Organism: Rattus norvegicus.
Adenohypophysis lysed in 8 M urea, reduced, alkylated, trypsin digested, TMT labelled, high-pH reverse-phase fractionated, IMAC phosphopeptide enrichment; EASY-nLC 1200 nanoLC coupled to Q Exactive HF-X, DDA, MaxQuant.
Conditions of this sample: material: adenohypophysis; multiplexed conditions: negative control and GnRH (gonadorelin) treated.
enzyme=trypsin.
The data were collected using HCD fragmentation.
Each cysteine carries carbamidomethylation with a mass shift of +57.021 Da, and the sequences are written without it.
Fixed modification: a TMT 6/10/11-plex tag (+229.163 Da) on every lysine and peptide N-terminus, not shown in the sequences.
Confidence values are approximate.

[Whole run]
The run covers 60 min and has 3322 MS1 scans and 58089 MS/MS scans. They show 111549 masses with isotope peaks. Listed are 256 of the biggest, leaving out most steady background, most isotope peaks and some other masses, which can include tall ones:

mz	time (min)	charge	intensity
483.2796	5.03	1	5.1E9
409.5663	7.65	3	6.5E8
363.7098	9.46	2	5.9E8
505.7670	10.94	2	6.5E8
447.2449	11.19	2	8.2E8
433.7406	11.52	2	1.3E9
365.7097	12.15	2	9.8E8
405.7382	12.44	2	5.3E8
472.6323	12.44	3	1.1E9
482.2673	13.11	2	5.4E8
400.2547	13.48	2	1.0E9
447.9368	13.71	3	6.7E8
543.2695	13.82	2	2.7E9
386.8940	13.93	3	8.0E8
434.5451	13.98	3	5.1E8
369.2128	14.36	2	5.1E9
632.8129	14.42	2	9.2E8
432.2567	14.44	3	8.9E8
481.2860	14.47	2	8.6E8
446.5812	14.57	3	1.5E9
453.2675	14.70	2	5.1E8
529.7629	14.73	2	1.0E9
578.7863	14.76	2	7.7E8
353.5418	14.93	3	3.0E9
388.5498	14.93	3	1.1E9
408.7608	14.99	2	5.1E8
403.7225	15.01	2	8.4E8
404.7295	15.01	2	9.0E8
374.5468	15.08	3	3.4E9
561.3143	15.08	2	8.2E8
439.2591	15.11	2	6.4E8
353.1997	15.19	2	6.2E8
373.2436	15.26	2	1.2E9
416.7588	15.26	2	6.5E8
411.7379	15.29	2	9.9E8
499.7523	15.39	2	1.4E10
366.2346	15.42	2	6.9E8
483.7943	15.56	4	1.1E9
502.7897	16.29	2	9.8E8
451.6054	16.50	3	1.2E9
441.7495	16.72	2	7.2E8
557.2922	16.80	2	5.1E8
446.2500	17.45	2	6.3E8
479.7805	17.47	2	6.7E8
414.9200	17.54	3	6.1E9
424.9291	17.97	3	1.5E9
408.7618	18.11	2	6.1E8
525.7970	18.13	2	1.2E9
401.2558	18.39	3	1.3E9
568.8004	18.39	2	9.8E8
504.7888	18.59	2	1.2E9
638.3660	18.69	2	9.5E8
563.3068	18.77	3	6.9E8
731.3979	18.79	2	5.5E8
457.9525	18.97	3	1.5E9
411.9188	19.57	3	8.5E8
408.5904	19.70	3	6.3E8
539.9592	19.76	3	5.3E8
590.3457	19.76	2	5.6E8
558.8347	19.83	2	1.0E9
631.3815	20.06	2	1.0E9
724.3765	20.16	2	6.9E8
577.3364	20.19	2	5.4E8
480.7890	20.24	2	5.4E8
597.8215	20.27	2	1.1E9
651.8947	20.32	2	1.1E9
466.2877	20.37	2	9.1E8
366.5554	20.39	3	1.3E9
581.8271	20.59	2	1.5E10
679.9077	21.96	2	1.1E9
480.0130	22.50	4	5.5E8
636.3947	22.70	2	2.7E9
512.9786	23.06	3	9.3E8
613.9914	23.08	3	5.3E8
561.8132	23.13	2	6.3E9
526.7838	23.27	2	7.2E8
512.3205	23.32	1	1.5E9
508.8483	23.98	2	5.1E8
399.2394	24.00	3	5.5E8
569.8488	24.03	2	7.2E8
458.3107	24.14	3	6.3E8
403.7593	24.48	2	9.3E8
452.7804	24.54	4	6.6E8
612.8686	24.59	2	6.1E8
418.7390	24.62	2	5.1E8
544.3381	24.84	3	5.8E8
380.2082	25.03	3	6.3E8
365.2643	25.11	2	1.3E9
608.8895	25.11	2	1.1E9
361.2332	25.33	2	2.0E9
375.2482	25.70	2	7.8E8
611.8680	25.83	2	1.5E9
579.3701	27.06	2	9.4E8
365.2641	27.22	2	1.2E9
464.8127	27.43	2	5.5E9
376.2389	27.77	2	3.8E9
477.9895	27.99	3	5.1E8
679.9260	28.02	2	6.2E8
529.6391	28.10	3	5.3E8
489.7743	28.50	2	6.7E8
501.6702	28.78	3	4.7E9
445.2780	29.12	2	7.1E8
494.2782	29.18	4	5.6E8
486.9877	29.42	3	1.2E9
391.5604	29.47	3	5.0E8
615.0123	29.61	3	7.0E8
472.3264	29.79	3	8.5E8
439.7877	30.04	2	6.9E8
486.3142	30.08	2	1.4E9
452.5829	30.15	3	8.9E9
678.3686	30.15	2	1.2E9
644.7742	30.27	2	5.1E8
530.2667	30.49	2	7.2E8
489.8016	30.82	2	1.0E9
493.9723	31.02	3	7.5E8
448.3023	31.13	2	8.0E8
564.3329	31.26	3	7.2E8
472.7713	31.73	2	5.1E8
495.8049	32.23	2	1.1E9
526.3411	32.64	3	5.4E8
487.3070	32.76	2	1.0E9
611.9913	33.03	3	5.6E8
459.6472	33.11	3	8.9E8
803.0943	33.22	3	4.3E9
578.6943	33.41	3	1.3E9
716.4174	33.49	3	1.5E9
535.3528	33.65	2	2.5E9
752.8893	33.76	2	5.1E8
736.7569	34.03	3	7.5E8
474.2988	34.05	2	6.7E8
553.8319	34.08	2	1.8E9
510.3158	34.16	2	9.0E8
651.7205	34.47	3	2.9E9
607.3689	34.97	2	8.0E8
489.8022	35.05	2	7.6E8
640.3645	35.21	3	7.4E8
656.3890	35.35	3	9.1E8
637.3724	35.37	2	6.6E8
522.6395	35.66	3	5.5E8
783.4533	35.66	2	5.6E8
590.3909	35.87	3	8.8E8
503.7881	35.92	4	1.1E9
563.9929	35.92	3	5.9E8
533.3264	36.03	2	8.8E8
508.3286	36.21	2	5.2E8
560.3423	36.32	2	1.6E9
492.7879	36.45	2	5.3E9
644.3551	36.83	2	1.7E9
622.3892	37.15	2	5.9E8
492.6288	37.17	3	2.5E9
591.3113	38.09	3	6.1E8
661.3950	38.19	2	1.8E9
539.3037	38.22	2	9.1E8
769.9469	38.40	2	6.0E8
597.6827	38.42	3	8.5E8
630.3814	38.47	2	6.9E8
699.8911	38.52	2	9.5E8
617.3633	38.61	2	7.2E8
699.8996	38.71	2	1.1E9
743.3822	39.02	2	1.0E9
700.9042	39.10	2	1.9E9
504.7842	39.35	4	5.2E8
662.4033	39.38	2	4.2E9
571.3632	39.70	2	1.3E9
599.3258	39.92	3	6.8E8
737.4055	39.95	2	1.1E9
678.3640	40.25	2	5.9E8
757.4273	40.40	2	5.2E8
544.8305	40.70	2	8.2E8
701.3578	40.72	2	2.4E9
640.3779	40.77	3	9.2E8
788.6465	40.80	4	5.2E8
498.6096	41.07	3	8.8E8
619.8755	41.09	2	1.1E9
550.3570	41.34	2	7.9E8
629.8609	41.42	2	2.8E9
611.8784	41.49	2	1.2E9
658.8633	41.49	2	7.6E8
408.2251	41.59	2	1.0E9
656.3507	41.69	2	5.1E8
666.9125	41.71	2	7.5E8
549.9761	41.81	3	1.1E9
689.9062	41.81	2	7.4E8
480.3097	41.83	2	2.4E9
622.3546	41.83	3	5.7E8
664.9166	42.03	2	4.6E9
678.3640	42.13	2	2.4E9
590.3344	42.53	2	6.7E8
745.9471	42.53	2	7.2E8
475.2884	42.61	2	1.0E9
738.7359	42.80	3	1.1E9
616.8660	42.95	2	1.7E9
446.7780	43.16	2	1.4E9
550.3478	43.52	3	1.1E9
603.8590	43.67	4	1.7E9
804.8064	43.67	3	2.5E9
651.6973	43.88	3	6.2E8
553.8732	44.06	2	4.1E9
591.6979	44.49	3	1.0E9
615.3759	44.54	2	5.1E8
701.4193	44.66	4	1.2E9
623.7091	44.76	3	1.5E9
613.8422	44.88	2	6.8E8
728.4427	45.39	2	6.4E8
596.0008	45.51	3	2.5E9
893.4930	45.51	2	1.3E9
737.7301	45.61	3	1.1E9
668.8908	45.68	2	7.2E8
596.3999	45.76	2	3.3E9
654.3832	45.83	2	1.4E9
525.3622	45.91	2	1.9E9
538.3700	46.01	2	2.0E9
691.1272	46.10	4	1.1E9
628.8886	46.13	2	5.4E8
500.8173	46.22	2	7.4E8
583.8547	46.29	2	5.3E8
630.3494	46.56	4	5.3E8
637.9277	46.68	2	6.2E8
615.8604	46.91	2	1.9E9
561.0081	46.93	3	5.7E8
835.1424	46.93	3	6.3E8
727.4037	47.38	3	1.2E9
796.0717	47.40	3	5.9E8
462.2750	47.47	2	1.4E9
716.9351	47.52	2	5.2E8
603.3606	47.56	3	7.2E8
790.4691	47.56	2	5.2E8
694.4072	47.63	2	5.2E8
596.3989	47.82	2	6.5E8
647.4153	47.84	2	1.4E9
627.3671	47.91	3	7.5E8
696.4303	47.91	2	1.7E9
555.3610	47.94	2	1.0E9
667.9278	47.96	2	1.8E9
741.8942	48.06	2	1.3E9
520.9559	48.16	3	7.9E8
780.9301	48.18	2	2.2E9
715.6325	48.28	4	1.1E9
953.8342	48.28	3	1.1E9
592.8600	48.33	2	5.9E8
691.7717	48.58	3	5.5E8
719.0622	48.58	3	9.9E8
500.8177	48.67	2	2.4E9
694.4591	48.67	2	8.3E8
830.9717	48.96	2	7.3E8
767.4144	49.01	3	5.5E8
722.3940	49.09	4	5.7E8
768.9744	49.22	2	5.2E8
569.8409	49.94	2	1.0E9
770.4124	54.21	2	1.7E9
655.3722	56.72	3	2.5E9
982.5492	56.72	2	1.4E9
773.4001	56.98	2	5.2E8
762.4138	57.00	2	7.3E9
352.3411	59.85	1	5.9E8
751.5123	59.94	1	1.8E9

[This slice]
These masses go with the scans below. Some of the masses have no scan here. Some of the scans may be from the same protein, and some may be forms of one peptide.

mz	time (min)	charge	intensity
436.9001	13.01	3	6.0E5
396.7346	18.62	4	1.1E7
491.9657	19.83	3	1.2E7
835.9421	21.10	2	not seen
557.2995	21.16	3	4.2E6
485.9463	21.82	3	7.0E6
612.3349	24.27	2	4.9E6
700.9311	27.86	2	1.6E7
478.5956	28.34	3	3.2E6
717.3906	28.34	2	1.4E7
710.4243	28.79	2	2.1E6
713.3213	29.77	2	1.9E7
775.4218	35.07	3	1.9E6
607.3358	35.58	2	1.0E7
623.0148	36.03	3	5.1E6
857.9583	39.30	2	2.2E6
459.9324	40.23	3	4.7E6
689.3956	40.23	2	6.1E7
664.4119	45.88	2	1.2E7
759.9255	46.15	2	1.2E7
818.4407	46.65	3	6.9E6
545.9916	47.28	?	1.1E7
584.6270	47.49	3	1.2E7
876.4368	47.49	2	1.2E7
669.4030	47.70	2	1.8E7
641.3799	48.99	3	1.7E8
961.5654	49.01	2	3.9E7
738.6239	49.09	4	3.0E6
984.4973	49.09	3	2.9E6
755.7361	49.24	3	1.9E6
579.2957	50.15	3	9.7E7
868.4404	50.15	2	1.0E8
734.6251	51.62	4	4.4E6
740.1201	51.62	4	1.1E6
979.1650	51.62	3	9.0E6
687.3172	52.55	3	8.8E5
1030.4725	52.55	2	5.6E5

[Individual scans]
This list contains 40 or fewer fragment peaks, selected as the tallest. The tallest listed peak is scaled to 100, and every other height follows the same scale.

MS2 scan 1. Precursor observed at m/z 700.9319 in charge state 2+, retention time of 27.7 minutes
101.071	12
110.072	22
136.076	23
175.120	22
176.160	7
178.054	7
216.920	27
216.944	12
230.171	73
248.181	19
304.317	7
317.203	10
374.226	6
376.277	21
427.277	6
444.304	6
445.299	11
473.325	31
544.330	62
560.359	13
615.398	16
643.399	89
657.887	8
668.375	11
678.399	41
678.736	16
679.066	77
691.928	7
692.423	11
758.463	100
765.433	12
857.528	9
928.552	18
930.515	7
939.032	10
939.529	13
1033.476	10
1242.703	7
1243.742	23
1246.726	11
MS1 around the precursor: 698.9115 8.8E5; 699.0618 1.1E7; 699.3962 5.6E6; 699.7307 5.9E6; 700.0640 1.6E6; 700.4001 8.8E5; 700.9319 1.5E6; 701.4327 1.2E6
Suggested sequence: SGVAVPTSPK
Probability correct: 0.99
Not ruled out: none in contention
Fragment annotation:
- 230.171: cleaved tag
- 317.203: b1+
- 374.226: b2+
- 376.277: y1+
- 445.299: a3+
- 473.325: y2+
- 544.330: b4+
- 560.359: y3+
- 643.399: b5+
- 691.928: precursor-H2O++
- 692.423: precursor-NH3++
- 758.463: y5+
- 857.528: y6+
- 928.552: y7+

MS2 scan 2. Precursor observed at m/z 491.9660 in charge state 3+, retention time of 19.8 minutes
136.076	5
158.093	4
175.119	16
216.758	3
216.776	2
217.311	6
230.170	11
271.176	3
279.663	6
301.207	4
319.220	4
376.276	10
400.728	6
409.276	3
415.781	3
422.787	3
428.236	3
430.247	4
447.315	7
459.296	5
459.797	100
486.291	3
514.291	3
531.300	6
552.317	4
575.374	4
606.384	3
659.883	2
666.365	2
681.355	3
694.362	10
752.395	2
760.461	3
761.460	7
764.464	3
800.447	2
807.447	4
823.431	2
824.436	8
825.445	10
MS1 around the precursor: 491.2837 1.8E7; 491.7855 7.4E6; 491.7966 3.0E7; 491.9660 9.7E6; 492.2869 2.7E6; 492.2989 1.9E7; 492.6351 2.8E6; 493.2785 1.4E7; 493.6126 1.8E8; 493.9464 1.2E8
Suggested sequence: RGDLEVQAK
Probability correct: 0.90
Not ruled out: none in contention
Fragment annotation:
- 230.170: cleaved tag
- 279.663: b3++
- 376.276: y1+
- 400.728: b5++
- 447.315: y2+
- 486.291: precursor-NH3+++
- 514.291: b7++
- 575.374: y3+
- 800.447: b5+

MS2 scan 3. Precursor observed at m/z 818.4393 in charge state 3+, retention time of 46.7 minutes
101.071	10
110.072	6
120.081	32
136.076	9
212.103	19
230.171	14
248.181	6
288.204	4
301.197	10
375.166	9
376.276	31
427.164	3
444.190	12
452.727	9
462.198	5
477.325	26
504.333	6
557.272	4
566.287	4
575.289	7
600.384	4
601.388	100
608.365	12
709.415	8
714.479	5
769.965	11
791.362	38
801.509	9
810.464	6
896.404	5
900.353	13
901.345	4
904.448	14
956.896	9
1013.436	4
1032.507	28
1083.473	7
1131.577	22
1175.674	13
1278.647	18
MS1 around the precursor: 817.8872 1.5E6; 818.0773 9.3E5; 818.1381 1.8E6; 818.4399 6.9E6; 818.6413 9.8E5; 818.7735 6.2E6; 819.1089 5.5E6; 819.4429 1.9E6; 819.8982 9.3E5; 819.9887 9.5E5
Suggested sequence: ETDTDIQVFPNYSIPQK
Probability correct: 0.99
Not ruled out: none in contention
Fragment annotation:
- 101.071: imm(Q)
- 120.081: imm(F)
- 136.076: imm(Y)
- 212.103: int(PN)
- 230.171: cleaved tag
- 301.197: y3++
- 375.166: int(PNY)
- 376.276: y1+
- 462.198: int(PNYS)
- 504.333: y2+
- 557.272: b3-H2O+
- 575.289: b3+
- 601.388: y3+
- 714.479: y4+
- 791.362: b5+
- 801.509: y5+
- 904.448: b6+
- 1032.507: b7+
- 1131.577: b8+
- 1175.674: y8+
- 1278.647: b9+
Probably mixed in: VECYDYDNDGSHDLIGTFQTTMTK, 4+, precursor 817.89. Ions: y2+ 477.325, y3+ 608.365, y4+ 709.415, y5+ 810.464, b5+ 896.404

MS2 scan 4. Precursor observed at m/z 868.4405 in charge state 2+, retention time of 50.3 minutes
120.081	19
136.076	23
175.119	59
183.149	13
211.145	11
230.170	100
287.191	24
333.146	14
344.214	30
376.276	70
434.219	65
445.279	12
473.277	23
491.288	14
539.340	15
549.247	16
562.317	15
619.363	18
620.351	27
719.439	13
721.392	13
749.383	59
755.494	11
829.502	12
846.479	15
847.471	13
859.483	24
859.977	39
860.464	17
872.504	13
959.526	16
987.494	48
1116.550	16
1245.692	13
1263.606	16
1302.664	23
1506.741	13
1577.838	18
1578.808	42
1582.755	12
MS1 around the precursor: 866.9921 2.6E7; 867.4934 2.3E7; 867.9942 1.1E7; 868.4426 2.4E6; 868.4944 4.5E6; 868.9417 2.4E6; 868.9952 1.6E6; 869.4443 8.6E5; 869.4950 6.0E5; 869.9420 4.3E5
Suggested sequence: GWFEPLVEDMQR
Probability correct: 0.99
Not ruled out: none in contention
Fragment annotation:
- 120.081: imm(F)
- 175.119: y1+
- 183.149: int(PL-CO)
- 211.145: int(PL)
- 230.170: cleaved tag
- 287.191: b1+
- 434.219: y3+
- 445.279: a2+
- 473.277: b2+
- 549.247: y4+
- 620.351: b3+
- 721.392: a4+
- 749.383: b4+
- 959.526: b6+
- 987.494: y8+
- 1116.550: y9+
- 1263.606: y10+
- 1302.664: b9+

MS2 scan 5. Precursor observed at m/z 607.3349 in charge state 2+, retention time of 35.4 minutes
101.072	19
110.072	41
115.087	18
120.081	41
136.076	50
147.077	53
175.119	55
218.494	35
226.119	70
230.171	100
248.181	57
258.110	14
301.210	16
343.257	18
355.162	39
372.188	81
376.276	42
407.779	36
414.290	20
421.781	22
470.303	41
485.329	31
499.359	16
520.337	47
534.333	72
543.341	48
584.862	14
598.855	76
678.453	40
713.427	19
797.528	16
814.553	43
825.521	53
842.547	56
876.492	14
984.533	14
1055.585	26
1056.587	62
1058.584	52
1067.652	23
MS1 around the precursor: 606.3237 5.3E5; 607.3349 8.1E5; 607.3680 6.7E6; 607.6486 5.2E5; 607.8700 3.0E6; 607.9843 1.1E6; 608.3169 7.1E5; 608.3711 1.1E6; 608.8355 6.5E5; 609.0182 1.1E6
Suggested sequence: ALAPMYYR
Probability correct: 0.90
Not ruled out: none in contention
Fragment annotation:
- 136.076: imm(Y)
- 175.119: y1+
- 230.171: cleaved tag
- 301.210: b1+
- 414.290: b2+
- 485.329: b3+
- 713.427: b5+
- 876.492: b6+

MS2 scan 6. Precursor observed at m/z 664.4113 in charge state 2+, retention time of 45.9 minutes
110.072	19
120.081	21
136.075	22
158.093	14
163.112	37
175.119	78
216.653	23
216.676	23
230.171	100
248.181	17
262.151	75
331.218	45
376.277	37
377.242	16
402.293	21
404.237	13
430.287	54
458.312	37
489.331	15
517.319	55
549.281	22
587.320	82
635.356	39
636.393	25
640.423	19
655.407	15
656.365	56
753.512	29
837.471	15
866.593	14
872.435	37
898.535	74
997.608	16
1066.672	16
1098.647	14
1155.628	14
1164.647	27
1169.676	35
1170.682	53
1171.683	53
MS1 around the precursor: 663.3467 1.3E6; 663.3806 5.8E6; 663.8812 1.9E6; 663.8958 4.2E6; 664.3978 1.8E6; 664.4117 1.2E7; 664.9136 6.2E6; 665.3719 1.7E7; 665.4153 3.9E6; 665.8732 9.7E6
Suggested sequence: TVPLLLAESR
Probability correct: 0.99
Not ruled out: none in contention
Fragment annotation:
- 158.093: y1-NH3+
- 175.119: y1+
- 230.171: cleaved tag
- 262.151: y2+
- 331.218: b1+
- 402.293: a2+
- 430.287: b2+
- 640.423: b4+
- 655.407: precursor-H2O++
- 753.512: b5+
- 866.593: b6+
- 898.535: y8+
- 997.608: y9+
- 1066.672: b8+

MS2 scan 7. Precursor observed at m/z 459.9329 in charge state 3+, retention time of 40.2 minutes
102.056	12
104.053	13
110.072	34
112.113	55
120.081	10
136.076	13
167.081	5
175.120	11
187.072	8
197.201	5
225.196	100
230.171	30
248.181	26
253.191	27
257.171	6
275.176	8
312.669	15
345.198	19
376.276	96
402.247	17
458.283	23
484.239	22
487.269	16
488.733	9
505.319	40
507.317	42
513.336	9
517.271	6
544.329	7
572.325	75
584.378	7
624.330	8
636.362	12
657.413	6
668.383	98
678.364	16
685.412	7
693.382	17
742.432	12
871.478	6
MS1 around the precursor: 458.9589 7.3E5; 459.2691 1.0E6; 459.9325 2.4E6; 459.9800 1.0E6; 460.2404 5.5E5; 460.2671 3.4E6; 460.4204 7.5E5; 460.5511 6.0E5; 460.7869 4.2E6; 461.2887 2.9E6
Suggested sequence: DLNLGEMK
Probability correct: 0.99
Not ruled out: none in contention
Fragment annotation:
- 102.056: imm(E)
- 104.053: imm(M)
- 187.072: int(GE)
- 230.171: cleaved tag
- 345.198: b1+
- 376.276: y1+
- 458.283: b2+
- 507.317: y2+
- 544.329: a3+
- 572.325: b3+
- 636.362: y3+
- 657.413: a4+
- 668.383: b4-NH3+
- 685.412: b4+
- 693.382: y4+
- 742.432: b5+
- 871.478: b6+

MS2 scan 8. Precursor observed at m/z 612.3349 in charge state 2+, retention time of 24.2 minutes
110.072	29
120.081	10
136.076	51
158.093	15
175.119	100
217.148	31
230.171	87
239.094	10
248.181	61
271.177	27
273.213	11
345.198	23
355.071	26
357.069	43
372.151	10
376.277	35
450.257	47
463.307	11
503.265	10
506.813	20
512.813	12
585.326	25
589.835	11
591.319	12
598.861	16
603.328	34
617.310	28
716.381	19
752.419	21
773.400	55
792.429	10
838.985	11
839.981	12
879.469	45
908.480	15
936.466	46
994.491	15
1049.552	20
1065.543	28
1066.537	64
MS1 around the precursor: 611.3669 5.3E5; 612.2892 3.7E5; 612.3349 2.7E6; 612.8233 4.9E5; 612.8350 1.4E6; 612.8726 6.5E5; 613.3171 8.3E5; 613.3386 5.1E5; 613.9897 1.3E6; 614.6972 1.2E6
Suggested sequence: DSANVGYLR
Probability correct: 0.99
Not ruled out: none in contention
Fragment annotation:
- 136.076: imm(Y)
- 158.093: y1-NH3+
- 175.119: y1+
- 230.171: cleaved tag
- 271.177: y2-NH3+
- 345.198: b1+
- 503.265: b3+
- 603.328: precursor-H2O++
- 617.310: b4+
- 716.381: b5+
- 773.400: b6+
- 879.469: y8+
- 936.466: b7+
- 1049.552: b8+

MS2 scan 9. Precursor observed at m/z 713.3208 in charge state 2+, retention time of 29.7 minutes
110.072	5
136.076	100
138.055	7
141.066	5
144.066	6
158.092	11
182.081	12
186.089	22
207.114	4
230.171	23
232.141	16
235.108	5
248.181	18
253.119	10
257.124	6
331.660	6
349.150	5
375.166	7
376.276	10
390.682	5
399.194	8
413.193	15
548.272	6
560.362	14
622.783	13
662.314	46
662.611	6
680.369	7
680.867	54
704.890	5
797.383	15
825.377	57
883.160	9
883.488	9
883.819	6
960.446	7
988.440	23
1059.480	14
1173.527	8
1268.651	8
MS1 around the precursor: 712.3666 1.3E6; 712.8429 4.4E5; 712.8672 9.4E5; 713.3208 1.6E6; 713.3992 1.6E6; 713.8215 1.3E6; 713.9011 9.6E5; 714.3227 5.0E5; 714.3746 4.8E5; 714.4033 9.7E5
Suggested sequence: GTCNYYANAY
Probability correct: 0.99
Not ruled out: none in contention
Fragment annotation:
- 136.076: imm(Y)
- 158.092: int(AN-CO)
- 182.081: y1+
- 186.089: int(AN)
- 230.171: cleaved tag
- 235.108: y2-H2O+
- 253.119: y2+
- 257.124: int(ANA)
- 349.150: y3-H2O+
- 548.272: b3+
- 662.314: b4+
- 797.383: a5+
- 825.377: b5+
- 960.446: a6+
- 988.440: b6+
- 1059.480: b7+
- 1173.527: b8+

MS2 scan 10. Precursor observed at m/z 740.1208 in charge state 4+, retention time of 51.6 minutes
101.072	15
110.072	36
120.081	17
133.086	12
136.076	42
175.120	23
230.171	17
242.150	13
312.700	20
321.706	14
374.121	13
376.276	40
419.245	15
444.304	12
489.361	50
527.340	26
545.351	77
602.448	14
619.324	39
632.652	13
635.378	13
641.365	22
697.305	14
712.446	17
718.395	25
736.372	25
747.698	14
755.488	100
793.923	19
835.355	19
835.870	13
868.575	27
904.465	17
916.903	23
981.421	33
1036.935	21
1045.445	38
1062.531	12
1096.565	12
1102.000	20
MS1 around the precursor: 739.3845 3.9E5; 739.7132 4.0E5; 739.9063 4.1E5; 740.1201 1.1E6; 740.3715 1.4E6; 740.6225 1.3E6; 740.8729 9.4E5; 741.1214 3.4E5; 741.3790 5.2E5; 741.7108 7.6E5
Suggested sequence: TLTPIIQEYFEHGDTNEVAEMLR and a sodium ion in place of a proton (+21.982 Da), position not fixed by the fragments
Probability correct: 0.90
Not ruled out: none in contention
Fragment annotation:
- 101.072: imm(Q)
- 110.072: imm(H)
- 120.081: imm(F)
- 136.076: imm(Y)
- 175.120: y1+
- 230.171: cleaved tag
- 242.150: int(IQ)
- 419.245: y3+
- 444.304: b2+
- 527.340: b3-H2O+
- 545.351: b3+
- 619.324: y5+
- 697.305: y17+++
- 718.395: y6+
- 755.488: b5+
- 868.575: b6+
- 916.903: y15++
- 981.421: y16++
- 1036.935: y17-NH3++
- 1045.445: y17++
- 1062.531: y9+
- 1102.000: y18++

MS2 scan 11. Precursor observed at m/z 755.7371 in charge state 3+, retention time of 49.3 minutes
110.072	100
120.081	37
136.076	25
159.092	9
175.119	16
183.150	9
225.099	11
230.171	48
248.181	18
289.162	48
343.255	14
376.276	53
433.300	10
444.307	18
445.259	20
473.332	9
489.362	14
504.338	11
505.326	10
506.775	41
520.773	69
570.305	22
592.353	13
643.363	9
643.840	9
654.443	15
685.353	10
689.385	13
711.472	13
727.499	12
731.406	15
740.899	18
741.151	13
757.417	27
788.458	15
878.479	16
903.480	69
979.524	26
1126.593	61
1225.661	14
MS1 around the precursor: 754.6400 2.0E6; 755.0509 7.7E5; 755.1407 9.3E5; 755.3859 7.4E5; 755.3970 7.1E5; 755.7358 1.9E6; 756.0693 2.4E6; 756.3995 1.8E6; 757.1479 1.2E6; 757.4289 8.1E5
Suggested sequence: SQPFVDHVFTFTILDNR
Probability correct: 0.99
Not ruled out: none in contention
Fragment annotation:
- 110.072: imm(H)
- 120.081: imm(F)
- 175.119: y1+
- 230.171: cleaved tag
- 289.162: y2+
- 445.259: b2+
- 520.773: b7++
- 570.305: b8++
- 643.840: b9++
- 689.385: b4+
- 731.406: y6+
- 788.458: b5+
- 878.479: y7+
- 903.480: b6+
- 979.524: y8+
- 1126.593: y9+
- 1225.661: y10+

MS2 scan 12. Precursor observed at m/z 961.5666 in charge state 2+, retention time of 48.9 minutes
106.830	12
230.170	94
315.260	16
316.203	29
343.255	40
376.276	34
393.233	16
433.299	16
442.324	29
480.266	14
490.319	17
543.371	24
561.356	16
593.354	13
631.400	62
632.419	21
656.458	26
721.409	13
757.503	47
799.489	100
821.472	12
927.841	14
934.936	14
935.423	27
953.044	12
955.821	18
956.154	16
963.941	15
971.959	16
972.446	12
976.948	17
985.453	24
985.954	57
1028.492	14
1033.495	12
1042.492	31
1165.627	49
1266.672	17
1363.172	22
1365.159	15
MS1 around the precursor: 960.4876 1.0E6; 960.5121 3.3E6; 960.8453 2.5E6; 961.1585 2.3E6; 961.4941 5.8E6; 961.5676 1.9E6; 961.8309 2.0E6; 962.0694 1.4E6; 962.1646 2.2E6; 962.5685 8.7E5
Suggested sequence: IVTLTPFCTVANK
Probability correct: 0.99
Not ruled out: none in contention
Fragment annotation:
- 230.170: cleaved tag
- 315.260: a1+
- 343.255: b1+
- 376.276: y1+
- 442.324: b2+
- 490.319: y2+
- 543.371: b3+
- 561.356: y3+
- 656.458: b4+
- 757.503: b5+
- 953.044: precursor-NH3++
- 1165.627: y8+
- 1266.672: y9+

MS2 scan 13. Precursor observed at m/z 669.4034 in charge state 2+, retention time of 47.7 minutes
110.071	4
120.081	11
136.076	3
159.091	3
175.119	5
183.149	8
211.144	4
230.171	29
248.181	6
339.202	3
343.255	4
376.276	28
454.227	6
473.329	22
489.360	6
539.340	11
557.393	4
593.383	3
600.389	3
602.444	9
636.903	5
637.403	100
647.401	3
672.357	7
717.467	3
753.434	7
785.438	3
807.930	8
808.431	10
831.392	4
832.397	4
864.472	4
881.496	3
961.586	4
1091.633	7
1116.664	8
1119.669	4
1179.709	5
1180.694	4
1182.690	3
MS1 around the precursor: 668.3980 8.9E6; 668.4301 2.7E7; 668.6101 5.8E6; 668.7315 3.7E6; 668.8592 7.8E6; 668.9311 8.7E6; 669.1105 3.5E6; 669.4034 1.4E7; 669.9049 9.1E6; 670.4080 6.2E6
Suggested sequence: M(+15.99)MLDLLK
Probability correct: 0.85
Not ruled out: MM(+15.99)LDLLK (prob. 0.05)
Positional isomers that this scan does not fully resolve.
Fragment annotation, taking the likeliest candidate:
- 230.171: cleaved tag
- 376.276: y1+
- 489.360: y2+
- 602.444: y3+
- 637.403: precursor-CH4SO++
- 672.357: b4-CH4SO+
- 717.467: y4+
- 785.438: b5-CH4SO+

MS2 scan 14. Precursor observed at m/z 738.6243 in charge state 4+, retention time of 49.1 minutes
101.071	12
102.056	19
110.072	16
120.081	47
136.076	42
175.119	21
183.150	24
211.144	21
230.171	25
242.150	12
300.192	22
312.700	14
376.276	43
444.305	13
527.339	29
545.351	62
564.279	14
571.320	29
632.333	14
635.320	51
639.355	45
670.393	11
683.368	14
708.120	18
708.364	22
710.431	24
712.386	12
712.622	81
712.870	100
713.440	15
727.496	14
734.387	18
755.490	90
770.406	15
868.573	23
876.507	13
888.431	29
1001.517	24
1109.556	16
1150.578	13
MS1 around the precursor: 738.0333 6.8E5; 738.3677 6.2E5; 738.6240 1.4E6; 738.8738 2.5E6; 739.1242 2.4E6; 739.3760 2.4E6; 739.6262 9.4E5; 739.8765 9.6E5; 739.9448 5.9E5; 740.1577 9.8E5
Relative to scan 10, the neutral mass is about 5.99 Da lighter. Shared peaks include scan 10's b2+, b3+, b5+, b6+ and y1+.
Suggested sequence: TLTPIIQEYFEHGDTNEVAEM(+15.99)LR
Probability correct: 0.90
Not ruled out: none in contention
Fragment annotation:
- 101.071: imm(Q)
- 102.056: imm(E)
- 110.072: imm(H)
- 120.081: imm(F)
- 136.076: imm(Y)
- 175.119: y1+
- 183.150: int(PI-CO)
- 211.144: int(PI)
- 230.171: cleaved tag
- 242.150: int(IQ)
- 444.305: b2+
- 527.339: b3-H2O+
- 545.351: b3+
- 564.279: y4+
- 571.320: y5-CH4SO+
- 635.320: y5+
- 670.393: y6-CH4SO+
- 727.496: a5+
- 734.387: y6+
- 755.490: b5+
- 868.573: b6+
- 1109.556: b17++
- 1150.578: b18-NH3++

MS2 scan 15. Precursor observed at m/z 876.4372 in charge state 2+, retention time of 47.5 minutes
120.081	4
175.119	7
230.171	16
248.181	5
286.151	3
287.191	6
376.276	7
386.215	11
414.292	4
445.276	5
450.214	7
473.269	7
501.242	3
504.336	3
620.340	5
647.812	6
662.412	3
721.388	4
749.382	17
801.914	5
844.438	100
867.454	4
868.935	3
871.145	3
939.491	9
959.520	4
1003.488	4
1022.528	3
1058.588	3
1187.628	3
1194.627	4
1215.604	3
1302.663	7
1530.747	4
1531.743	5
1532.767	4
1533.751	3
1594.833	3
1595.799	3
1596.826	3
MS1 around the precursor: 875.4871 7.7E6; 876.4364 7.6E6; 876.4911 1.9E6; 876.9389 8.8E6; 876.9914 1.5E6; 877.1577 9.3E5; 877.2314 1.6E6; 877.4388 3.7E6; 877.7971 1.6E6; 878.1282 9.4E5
Against scan 4, this peptide measures about 15.99 Da heavier. Recurring here: scan 4's b1+, b2+, b3+, b4+, b6+, b9+ and y1+. Shifted by that mass: scan 4's y3+ to 450.214, y8+ to 1003.488.
Suggested sequence: GWFEPLVEDM(+15.99)QR
Probability correct: 0.99
Not ruled out: none in contention
Fragment annotation:
- 120.081: imm(F)
- 175.119: y1+
- 230.171: cleaved tag
- 286.151: y2-NH3+
- 287.191: b1+
- 386.215: y3-CH4SO+
- 445.276: a2+
- 450.214: y3+
- 473.269: b2+
- 501.242: y4-CH4SO+
- 620.340: b3+
- 721.388: a4+
- 749.382: b4+
- 844.438: precursor-CH4SO++
- 939.491: y8-CH4SO+
- 959.520: b6+
- 1003.488: y8+
- 1058.588: b7+
- 1187.628: b8+
- 1215.604: y10-CH4SO+
- 1302.663: b9+

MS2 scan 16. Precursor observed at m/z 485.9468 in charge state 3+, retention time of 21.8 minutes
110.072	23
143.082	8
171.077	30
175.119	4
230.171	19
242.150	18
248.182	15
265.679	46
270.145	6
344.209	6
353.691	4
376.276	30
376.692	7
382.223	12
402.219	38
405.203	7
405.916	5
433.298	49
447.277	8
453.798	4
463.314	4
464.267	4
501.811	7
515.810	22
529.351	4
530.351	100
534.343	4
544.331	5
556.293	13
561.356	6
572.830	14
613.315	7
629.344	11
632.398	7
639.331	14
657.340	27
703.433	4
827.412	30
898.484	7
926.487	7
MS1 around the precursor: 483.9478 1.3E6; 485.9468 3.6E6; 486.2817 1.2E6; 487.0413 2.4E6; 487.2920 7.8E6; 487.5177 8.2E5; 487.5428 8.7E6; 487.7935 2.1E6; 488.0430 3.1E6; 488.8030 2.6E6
Suggested sequence: GDPGTP(+15.99)GVPGK
Probability correct: 0.75
Not ruled out: other (prob. 0.25)
Fragment annotation:
- 143.082: int(P(+15.99)G-CO)
- 171.077: int(P(+15.99)G)
- 230.171: cleaved tag
- 265.679: y3++
- 270.145: int(P(+15.99)GV)
- 376.276: y1+
- 402.219: b2+
- 433.298: y2+
- 530.351: y3+
- 556.293: b4+
- 629.344: a5+
- 639.331: b5-H2O+
- 657.340: b5+
- 827.412: b7+
- 898.484: a8+
- 926.487: b8+

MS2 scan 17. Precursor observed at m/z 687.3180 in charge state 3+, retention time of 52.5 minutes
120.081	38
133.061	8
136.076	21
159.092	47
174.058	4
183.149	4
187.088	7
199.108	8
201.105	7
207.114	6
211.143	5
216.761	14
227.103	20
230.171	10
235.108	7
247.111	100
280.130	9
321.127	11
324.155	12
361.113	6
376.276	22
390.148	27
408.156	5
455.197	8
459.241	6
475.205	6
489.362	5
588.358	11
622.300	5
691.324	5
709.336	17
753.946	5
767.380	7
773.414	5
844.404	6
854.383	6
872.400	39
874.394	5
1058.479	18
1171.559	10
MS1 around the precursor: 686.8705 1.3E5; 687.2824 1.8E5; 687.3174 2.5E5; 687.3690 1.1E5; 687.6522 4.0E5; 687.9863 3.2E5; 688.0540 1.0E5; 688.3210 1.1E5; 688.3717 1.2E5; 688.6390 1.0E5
Suggested sequence: NDYSYWLSTPEPMPM
Probability correct: 0.99
Not ruled out: none in contention
Fragment annotation:
- 136.076: imm(Y)
- 159.092: imm(W)
- 199.108: int(TP)
- 227.103: int(PE)
- 230.171: cleaved tag
- 247.111: y2+
- 324.155: int(PEP)
- 455.197: int(PEPM)
- 459.241: b2+
- 475.205: y4+
- 622.300: b3+
- 691.324: b4-H2O+
- 709.336: b4+
- 844.404: a5+
- 854.383: b5-H2O+
- 872.400: b5+
- 1058.479: b6+
- 1171.559: b7+

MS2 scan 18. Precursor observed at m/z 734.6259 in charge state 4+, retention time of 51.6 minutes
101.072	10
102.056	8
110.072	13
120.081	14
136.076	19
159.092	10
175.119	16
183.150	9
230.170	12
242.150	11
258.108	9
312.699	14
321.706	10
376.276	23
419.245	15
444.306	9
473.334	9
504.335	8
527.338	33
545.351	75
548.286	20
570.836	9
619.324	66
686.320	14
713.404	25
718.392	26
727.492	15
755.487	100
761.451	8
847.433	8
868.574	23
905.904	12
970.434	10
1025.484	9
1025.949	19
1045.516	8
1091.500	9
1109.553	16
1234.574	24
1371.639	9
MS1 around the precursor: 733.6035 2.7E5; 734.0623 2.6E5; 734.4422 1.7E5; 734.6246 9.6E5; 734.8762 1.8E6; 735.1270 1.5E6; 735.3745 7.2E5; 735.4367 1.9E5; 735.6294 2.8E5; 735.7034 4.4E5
Relative to scan 14, the neutral mass is about 15.99 Da lighter. The peaks in common include scan 14's b2+, b3+, b5+, b6+, b17++ and y1+. Moved by the same mass: scan 14's y4+ to 548.286, y5+ to 619.324, y6+ to 718.392.
Suggested sequence: TLTPIIQEYFEHGDTNEVAEMLR
Probability correct: 0.99
Not ruled out: none in contention
Fragment annotation:
- 101.072: imm(Q)
- 102.056: imm(E)
- 110.072: imm(H)
- 120.081: imm(F)
- 136.076: imm(Y)
- 175.119: y1+
- 230.170: cleaved tag
- 242.150: int(IQ)
- 258.108: int(QE)
- 419.245: y3+
- 444.306: b2+
- 527.338: b3-H2O+
- 545.351: b3+
- 548.286: y4+
- 619.324: y5+
- 686.320: y12++
- 718.392: y6+
- 727.492: a5+
- 755.487: b5+
- 847.433: y7+
- 868.574: b6+
- 905.904: y15++
- 970.434: y16++
- 1025.949: y17-NH3++
- 1109.553: b17++
- 1234.574: y11+
- 1371.639: y12+

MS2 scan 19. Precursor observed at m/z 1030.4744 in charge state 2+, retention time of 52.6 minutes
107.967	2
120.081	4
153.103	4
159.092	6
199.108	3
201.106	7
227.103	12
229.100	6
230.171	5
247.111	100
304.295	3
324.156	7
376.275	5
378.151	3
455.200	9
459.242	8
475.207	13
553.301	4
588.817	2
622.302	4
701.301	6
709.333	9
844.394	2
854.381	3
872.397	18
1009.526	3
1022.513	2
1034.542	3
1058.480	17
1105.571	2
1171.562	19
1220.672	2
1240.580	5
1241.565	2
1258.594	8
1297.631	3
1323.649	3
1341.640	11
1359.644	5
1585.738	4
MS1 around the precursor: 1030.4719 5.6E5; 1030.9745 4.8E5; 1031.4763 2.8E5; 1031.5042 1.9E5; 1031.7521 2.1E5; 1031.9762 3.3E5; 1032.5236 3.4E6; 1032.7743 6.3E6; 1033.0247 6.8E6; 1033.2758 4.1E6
The same neutral mass as scan 17, in a different charge state and at about the same time. The peaks in common include that scan's b2+, b3+, b4+, b5+, b6+, b7+, y2+ and y4+.
Suggested sequence: NDYSYWLSTPEPMPM
Probability correct: 0.99
Not ruled out: none in contention
Fragment annotation:
- 159.092: imm(W)
- 199.108: int(TP)
- 227.103: int(PE)
- 229.100: y2-H2O+
- 230.171: cleaved tag
- 247.111: y2+
- 324.156: int(PEP)
- 378.151: y3+
- 459.242: b2+
- 475.207: y4+
- 622.302: b3+
- 701.301: y6+
- 709.333: b4+
- 854.381: b5-H2O+
- 872.397: b5+
- 1058.480: b6+
- 1171.562: b7+
- 1240.580: b8-H2O+
- 1241.565: b8-NH3+
- 1258.594: b8+
- 1341.640: b9-H2O+
- 1359.644: b9+
- 1585.738: b11+

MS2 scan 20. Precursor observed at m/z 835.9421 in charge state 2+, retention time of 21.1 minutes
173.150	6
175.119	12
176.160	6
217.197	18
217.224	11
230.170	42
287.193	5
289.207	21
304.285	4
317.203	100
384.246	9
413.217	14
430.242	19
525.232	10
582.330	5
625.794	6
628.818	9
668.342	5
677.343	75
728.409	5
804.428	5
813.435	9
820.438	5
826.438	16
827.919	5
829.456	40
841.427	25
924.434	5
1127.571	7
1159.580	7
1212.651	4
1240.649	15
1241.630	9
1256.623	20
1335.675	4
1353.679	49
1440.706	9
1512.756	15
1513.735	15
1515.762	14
Suggested sequence: SPPGTGDTQGLPASR selected as M+1
Probability correct: 0.99
Not ruled out: none in contention
Fragment annotation:
- 175.119: y1+
- 230.170: cleaved tag
- 289.207: a1+
- 317.203: b1+
- 413.217: y4-NH3+
- 430.242: y4+
- 525.232: int(PPGTGD)
- 628.818: y13++
- 668.342: y14-H2O++
- 677.343: y14++
- 728.409: y7+
- 813.435: a7+
- 826.438: precursor-H2O++
- 829.456: y8+
- 841.427: b7+
- 1159.580: y12+
- 1212.651: a11+
- 1240.649: b11+
- 1256.623: y13+
- 1335.675: y14-H2O+
- 1353.679: y14+

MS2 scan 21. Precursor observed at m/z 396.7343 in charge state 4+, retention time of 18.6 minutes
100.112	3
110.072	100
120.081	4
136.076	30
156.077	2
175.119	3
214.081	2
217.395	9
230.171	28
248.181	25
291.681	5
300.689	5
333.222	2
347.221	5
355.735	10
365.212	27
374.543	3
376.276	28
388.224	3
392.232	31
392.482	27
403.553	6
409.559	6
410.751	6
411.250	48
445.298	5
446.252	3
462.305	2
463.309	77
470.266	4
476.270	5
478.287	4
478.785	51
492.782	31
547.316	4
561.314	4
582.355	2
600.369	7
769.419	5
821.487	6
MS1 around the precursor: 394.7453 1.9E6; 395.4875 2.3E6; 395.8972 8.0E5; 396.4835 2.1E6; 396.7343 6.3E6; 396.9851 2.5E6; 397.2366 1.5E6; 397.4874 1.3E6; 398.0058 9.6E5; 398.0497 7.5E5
Suggested sequence: VDLALENHSK
Probability correct: 0.90
Not ruled out: none in contention
Fragment annotation:
- 110.072: imm(H)
- 230.171: cleaved tag
- 291.681: y3-H2O++
- 300.689: y3++
- 376.276: y1+
- 392.232: precursor-H2O++++
- 392.482: precursor-NH3++++
- 445.298: y2-H2O+
- 463.309: y2+
- 470.266: y6-NH3++
- 561.314: b8++
- 582.355: y3-H2O+
- 600.369: y3+

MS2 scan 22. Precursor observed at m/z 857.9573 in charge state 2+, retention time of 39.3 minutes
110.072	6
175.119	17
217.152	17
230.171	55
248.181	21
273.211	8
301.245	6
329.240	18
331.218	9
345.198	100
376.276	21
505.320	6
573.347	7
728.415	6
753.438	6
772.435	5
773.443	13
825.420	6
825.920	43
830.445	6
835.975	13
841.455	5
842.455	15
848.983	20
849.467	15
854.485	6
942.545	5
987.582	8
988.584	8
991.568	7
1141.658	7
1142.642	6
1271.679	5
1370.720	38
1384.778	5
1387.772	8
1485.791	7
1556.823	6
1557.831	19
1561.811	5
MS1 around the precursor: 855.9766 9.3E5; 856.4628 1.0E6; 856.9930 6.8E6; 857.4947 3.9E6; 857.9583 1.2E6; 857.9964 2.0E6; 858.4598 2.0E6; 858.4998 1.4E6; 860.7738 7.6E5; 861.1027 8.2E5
Suggested sequence: N(+0.98)GPSFQTTFEK
Probability correct: 0.98
Not ruled out: none in contention
Fragment annotation:
- 230.171: cleaved tag
- 345.198: b1+
- 376.276: y1+
- 505.320: y2+
- 753.438: y4+
- 854.485: y5+
- 1370.720: y10+

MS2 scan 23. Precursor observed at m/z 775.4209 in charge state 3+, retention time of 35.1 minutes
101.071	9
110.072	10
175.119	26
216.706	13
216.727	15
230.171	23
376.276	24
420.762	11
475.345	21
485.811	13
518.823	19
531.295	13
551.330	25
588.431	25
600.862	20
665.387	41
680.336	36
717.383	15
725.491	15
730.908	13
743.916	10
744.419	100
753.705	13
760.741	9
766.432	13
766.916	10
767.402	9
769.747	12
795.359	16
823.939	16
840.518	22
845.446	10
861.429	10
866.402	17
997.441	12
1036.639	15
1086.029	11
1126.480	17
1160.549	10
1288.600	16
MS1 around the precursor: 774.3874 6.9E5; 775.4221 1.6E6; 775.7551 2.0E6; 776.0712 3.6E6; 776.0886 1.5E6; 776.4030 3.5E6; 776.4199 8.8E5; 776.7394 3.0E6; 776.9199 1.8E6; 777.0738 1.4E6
Suggested sequence: DSVWGSGGGQQPVN(+0.98)HLVK
Probability correct: 0.99
Not ruled out: none in contention
Fragment annotation:
- 101.071: imm(Q)
- 110.072: imm(H)
- 230.171: cleaved tag
- 376.276: y1+
- 420.762: y5++
- 475.345: y2+
- 518.823: y7++
- 531.295: b3+
- 588.431: y3+
- 717.383: b4+
- 725.491: y4+
- 766.916: y13-H2O++
- 769.747: precursor-NH3+++
- 840.518: y5+
- 861.429: b6+
- 1036.639: y7+
- 1160.549: b10+
- 1288.600: b11+

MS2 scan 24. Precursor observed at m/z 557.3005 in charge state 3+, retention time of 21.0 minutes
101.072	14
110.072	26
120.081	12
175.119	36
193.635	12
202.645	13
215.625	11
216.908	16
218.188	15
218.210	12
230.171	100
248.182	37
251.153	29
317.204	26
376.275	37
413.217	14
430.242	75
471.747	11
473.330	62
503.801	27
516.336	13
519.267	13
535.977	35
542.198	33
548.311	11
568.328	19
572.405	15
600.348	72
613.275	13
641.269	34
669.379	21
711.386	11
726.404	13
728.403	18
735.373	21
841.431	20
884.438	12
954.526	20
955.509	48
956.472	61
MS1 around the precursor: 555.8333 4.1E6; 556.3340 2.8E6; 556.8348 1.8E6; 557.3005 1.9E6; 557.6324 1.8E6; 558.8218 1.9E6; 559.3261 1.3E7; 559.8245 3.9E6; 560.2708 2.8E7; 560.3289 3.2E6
Suggested sequence: SPPGTGDTQGLPASR
Probability correct: 0.90
Not ruled out: none in contention
Fragment annotation:
- 101.072: imm(Q)
- 175.119: y1+
- 215.625: y4++
- 230.171: cleaved tag
- 317.204: b1+
- 413.217: y4-NH3+
- 430.242: y4+
- 568.328: b4+
- 600.348: y6+
- 669.379: b5+
- 711.386: y7-NH3+
- 726.404: b6+
- 728.403: y7+
- 841.431: b7+

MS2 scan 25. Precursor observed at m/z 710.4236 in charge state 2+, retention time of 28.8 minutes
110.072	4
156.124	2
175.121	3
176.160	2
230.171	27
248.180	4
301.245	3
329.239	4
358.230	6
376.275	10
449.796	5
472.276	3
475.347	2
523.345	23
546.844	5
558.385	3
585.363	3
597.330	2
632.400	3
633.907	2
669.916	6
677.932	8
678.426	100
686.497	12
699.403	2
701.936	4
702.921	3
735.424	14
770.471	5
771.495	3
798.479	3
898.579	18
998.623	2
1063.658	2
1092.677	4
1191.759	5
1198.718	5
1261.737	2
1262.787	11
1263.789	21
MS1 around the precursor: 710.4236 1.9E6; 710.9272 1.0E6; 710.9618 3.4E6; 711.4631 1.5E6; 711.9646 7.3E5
Suggested sequence: QNINVM(+15.99)VK
Probability correct: 0.90
Not ruled out: none in contention
Fragment annotation:
- 230.171: cleaved tag
- 358.230: b1+
- 376.275: y1+
- 472.276: b2+
- 475.347: y2+
- 558.385: y3-CH4SO+
- 585.363: b3+
- 678.426: precursor-CH4SO++
- 699.403: b4+
- 771.495: y5-CH4SO+
- 798.479: b5+
- 998.623: y7-CH4SO+

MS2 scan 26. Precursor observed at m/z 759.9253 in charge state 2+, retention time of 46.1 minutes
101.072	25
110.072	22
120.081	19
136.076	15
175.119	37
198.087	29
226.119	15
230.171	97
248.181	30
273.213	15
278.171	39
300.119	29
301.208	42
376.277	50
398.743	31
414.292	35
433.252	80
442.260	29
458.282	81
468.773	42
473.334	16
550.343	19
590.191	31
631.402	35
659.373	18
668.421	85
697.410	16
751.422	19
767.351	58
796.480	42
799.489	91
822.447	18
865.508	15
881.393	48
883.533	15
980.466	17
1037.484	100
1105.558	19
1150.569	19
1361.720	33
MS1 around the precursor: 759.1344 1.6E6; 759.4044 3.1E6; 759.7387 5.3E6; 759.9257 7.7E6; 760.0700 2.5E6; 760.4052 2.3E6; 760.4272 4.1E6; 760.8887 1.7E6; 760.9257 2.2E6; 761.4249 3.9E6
Suggested sequence: AIMNYFSSK
Probability correct: 0.99
Not ruled out: none in contention
Fragment annotation:
- 120.081: imm(F)
- 136.076: imm(Y)
- 230.171: cleaved tag
- 273.213: a1+
- 301.208: b1+
- 376.277: y1+
- 414.292: b2+
- 550.343: y3+
- 659.373: b4+
- 697.410: y4+
- 822.447: b5+
- 1105.558: y7+
Probably mixed in: DIPLQSAATLGVNPCTAYR, 3+, precursor 759.40. Ions: y1+ 175.119, b2+ 458.282, b4+ 668.421, y6+ 767.351, b5+ 796.480, y7+ 881.393, y8+ 980.466, y9+ 1037.484, y10+ 1150.569

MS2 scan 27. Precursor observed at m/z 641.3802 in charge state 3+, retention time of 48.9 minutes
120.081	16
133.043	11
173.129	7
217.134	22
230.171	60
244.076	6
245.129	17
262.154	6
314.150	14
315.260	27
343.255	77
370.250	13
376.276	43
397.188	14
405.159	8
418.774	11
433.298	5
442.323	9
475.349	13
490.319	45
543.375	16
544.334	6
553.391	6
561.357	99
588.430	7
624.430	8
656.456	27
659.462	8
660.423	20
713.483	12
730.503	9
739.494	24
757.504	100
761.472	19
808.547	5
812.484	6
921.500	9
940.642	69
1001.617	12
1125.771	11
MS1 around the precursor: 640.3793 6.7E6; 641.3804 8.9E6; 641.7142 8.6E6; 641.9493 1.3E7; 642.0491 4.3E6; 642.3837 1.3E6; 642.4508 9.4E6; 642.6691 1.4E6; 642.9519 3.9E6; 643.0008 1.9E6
The same neutral mass as scan 12, at another charge and at about the same time. Recurring here: scan 12's b1+, b2+, b3+, b4+, b5+, y1+, y2+ and y3+.
Suggested sequence: IVTLTPFCTVANK
Probability correct: 0.99
Not ruled out: none in contention
Fragment annotation:
- 120.081: imm(F)
- 133.043: imm(C(cam))
- 217.134: int(PF-CO)
- 230.171: cleaved tag
- 245.129: int(PF)
- 315.260: a1+
- 343.255: b1+
- 376.276: y1+
- 405.159: int(PFC)
- 442.323: b2+
- 490.319: y2+
- 543.375: b3+
- 544.334: y3-NH3+
- 561.357: y3+
- 656.456: b4+
- 660.423: y4+
- 739.494: b5-H2O+
- 757.504: b5+
- 761.472: y5+
- 921.500: y6+
- 1001.617: b7+
Probably mixed in: LPLAAIVK, 2+, precursor 641.95. Ions: y2+ 475.349, b3+ 553.391, y3+ 588.430, b4+ 624.430, y4+ 659.462, y5+ 730.503, b6+ 808.547, y7+ 940.642

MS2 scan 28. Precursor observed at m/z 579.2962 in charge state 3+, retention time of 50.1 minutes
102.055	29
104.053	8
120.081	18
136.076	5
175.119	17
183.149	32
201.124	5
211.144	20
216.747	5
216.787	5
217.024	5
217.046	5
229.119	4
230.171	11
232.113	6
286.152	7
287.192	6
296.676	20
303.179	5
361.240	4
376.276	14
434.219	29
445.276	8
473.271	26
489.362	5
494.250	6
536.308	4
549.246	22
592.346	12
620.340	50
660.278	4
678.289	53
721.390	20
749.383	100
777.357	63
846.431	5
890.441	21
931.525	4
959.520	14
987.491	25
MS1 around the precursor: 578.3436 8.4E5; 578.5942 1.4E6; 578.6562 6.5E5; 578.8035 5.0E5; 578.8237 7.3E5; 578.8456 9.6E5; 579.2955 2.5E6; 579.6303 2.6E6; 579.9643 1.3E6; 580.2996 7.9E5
The same neutral mass as scan 4, at another charge and at about the same time. Recurring here: that scan's b2+, b3+, b4+, b6+, y1+, y3+, y4+ and y8+.
Suggested sequence: GWFEPLVEDMQR
Probability correct: 0.99
Not ruled out: none in contention
Fragment annotation:
- 102.055: imm(E)
- 104.053: imm(M)
- 120.081: imm(F)
- 175.119: y1+
- 183.149: int(PL-CO)
- 201.124: int(VE-CO)
- 211.144: int(PL)
- 229.119: int(VE)
- 230.171: cleaved tag
- 286.152: y2-NH3+
- 287.192: b1+
- 303.179: y2+
- 434.219: y3+
- 445.276: a2+
- 473.271: b2+
- 494.250: y8++
- 549.246: y4+
- 592.346: a3+
- 620.340: b3+
- 660.278: y5-H2O+
- 678.289: y5+
- 721.390: a4+
- 749.383: b4+
- 777.357: y6+
- 846.431: b5+
- 890.441: y7+
- 931.525: a6+
- 959.520: b6+
- 987.491: y8+

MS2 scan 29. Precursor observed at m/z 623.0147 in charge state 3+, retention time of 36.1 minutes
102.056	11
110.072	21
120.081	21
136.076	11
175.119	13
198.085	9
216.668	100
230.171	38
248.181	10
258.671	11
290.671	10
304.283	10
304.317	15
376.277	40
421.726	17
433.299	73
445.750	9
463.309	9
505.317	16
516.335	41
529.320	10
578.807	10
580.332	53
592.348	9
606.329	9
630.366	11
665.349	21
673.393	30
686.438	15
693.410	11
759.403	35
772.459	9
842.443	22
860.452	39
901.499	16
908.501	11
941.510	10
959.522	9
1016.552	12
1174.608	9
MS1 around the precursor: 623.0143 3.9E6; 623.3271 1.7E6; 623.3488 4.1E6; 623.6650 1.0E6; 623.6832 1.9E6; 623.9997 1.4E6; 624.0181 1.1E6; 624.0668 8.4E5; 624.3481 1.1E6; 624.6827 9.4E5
Suggested sequence: DIATETVGTGIM(+15.99)GK
Probability correct: 0.99
Not ruled out: none in contention
Fragment annotation:
- 102.056: imm(E)
- 230.171: cleaved tag
- 258.671: y3-CH4SO++
- 290.671: y3++
- 376.277: y1+
- 433.299: y2+
- 445.750: y7-H2O++
- 516.335: y3-CH4SO+
- 529.320: b3+
- 580.332: y3+
- 630.366: b4+
- 686.438: y5-CH4SO+
- 693.410: y4+
- 759.403: b5+
- 842.443: b6-H2O+
- 860.452: b6+
- 908.501: y7+
- 941.510: b7-H2O+
- 959.522: b7+
- 1016.552: b8+
- 1174.608: b10+

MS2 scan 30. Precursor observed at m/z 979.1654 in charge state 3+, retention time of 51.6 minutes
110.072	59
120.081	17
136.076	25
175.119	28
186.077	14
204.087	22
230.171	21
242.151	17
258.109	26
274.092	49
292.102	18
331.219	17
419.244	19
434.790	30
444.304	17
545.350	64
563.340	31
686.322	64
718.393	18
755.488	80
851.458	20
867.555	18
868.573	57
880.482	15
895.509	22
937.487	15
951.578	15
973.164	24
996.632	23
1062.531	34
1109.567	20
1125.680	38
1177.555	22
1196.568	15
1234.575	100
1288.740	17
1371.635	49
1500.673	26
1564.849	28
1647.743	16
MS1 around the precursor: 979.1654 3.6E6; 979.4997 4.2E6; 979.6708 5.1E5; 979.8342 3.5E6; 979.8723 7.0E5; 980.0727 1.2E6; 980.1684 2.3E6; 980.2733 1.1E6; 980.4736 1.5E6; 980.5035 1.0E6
The same neutral mass as scan 18, at another charge and at about the same time. Shared peaks include that scan's b5+, b6+, y1+, y3+, y6+, y11+, y12+ and y12++.
Suggested sequence: TLTPIIQEYFEHGDTNEVAEMLR
Probability correct: 0.99
Not ruled out: none in contention
Fragment annotation:
- 110.072: imm(H)
- 120.081: imm(F)
- 136.076: imm(Y)
- 175.119: y1+
- 230.171: cleaved tag
- 242.151: int(IQ)
- 258.109: int(QE)
- 331.219: b1+
- 419.244: y3+
- 444.304: b2+
- 545.350: b3+
- 686.322: y12++
- 718.393: y6+
- 755.488: b5+
- 851.458: b12++
- 868.573: b6+
- 937.487: b14++
- 973.164: precursor-H2O+++
- 996.632: b7+
- 1062.531: y9+
- 1125.680: b8+
- 1177.555: y10+
- 1234.575: y11+
- 1288.740: b9+
- 1371.635: y12+
- 1500.673: y13+
- 1564.849: b11+
- 1647.743: y14+

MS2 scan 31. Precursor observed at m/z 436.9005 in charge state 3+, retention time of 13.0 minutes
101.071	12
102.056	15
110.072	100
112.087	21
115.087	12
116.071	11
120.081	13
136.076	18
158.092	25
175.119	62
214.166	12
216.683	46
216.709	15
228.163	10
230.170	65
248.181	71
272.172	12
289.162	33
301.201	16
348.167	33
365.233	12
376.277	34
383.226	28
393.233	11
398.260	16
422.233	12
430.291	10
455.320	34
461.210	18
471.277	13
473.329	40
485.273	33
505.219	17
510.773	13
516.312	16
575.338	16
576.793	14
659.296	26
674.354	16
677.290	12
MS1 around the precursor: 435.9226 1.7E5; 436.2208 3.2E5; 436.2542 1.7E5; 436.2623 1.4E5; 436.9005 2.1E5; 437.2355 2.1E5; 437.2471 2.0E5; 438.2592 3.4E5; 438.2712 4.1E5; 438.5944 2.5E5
Suggested sequence: RFVSEGDGGR
Probability correct: 0.50
Not ruled out: other (prob. 0.50)
Fragment annotation:
- 102.056: imm(E)
- 112.087: imm(R-NH3)
- 120.081: imm(F)
- 158.092: y1-NH3+
- 175.119: y1+
- 230.170: cleaved tag
- 289.162: y3+
- 461.210: y5+
- 510.773: b7++
- 516.312: b2-NH3+
- 677.290: y7+

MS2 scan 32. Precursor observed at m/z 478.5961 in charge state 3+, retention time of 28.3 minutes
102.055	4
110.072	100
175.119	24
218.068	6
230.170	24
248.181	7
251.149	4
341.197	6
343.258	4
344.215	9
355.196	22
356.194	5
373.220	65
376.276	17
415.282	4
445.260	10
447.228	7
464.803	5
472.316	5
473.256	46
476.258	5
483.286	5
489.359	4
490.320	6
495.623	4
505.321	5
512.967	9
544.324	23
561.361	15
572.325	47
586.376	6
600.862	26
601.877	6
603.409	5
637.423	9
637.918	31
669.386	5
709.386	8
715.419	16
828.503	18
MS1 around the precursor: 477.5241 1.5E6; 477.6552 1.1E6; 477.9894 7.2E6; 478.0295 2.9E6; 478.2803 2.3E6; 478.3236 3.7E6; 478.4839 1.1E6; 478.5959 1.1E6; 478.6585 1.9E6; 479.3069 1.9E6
Suggested sequence: LFAPNSQSGQR
Probability correct: 0.90
Not ruled out: none in contention
Fragment annotation:
- 175.119: y1+
- 230.170: cleaved tag
- 343.258: b1+
- 447.228: y4+
- 472.316: b2-H2O+
- 490.320: b2+
- 561.361: b3+

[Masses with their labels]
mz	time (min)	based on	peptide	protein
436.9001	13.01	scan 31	RFVSEGDGGR (uncertain)	Pdcd4, if the peptide is right
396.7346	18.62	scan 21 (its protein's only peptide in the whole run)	VDLALENHSK	Nop53 (rests on one peptide)
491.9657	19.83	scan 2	RGDLEVQAK	Brix1
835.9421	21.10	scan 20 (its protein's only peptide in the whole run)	SPPGTGDTQGLPASR selected as M+1	Retreg3 (rests on one peptide)
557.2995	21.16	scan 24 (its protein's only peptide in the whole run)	SPPGTGDTQGLPASR	Retreg3 (rests on one peptide)
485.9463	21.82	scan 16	GDPGTP(+15.99)GVPGK (uncertain)	Col4a1, if the peptide is right
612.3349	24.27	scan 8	DSANVGYLR	Vps13c
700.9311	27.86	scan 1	SGVAVPTSPK	Pdcd4
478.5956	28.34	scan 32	LFAPNSQSGQR	Ocrl
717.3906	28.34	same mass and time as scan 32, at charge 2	LFAPNSQSGQR	Ocrl
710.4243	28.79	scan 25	QNINVM(+15.99)VK	Vps13c
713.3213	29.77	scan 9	GTCNYYANAY	Col4a1
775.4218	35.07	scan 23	DSVWGSGGGQQPVN(+0.98)HLVK	Pdcd4
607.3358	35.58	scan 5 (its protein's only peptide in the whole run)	ALAPMYYR	Rab22a (rests on one peptide)
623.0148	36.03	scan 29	DIATETVGTGIM(+15.99)GK	Ocrl
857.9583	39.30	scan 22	N(+0.98)GPSFQTTFEK	Vps13c
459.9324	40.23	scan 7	DLNLGEMK	Pdcd4
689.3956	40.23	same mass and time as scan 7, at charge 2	DLNLGEMK	Pdcd4
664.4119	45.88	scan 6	TVPLLLAESR	Vps13c
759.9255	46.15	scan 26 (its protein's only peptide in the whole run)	AIMNYFSSK	Gsta6 (rests on one peptide)
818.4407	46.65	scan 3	ETDTDIQVFPNYSIPQK	Trmt1l
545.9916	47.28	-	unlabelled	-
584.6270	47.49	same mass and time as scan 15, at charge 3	GWFEPLVEDM(+15.99)QR	Apoe
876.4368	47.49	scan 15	GWFEPLVEDM(+15.99)QR	Apoe
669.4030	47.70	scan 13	M(+15.99)MLDLLK (site uncertain)	Pdcd4
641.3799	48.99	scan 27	IVTLTPFCTVANK	Vps13c
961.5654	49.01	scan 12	IVTLTPFCTVANK	Vps13c
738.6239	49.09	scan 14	TLTPIIQEYFEHGDTNEVAEM(+15.99)LR	Pdcd4
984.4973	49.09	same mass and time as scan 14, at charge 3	TLTPIIQEYFEHGDTNEVAEM(+15.99)LR	Pdcd4
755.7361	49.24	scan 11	SQPFVDHVFTFTILDNR	Brix1
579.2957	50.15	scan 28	GWFEPLVEDMQR	Apoe
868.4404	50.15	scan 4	GWFEPLVEDMQR	Apoe
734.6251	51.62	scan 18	TLTPIIQEYFEHGDTNEVAEMLR	Pdcd4
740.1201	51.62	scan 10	TLTPIIQEYFEHGDTNEVAEMLR and a sodium ion in place of a proton (+21.982 Da), position not fixed by the fragments	Pdcd4
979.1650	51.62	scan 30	TLTPIIQEYFEHGDTNEVAEMLR	Pdcd4
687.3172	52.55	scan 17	NDYSYWLSTPEPMPM	Col4a1
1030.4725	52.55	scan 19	NDYSYWLSTPEPMPM	Col4a1

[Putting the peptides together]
- Scans 1, 7, 10, 13, 14, 18, 23 and 30: 5 peptides of Programmed cell death protein 4 (Pdcd4, Q9JID1). These scans cover residues 87-96, 167-197, 312-329 and 382-388 of its 469 residues. Scan 31 may belong here too.
- Scans 2 and 11: 2 peptides of Ribosome biogenesis protein BRX1 homolog (Brix1, Q4QQT6). These scans cover residues 9-17 and 197-213 of its 352 residues.
- Scans 6, 8, 12, 22, 25 and 27: 5 peptides of Vacuolar protein sorting 13 homolog C (Vps13c, A0A8I5ZMR7). These scans cover residues 977-987, 2163-2170, 2267-2276, 2837-2849 and 3673-3681 of its 3718 residues.
- Scans 9, 17 and 19: 2 peptides of Collagen type IV alpha 1 chain (Col4a1, F1MA59). These scans cover residues 1517-1531 and 1620-1629 of its 1669 residues. Scan 16 may belong here too.
- Scans 29 and 32: 2 peptides of Inositol polyphosphate 5-phosphatase OCRL (Ocrl, D3ZGS3). These scans cover residues 210-220 and 339-352 of its 902 residues.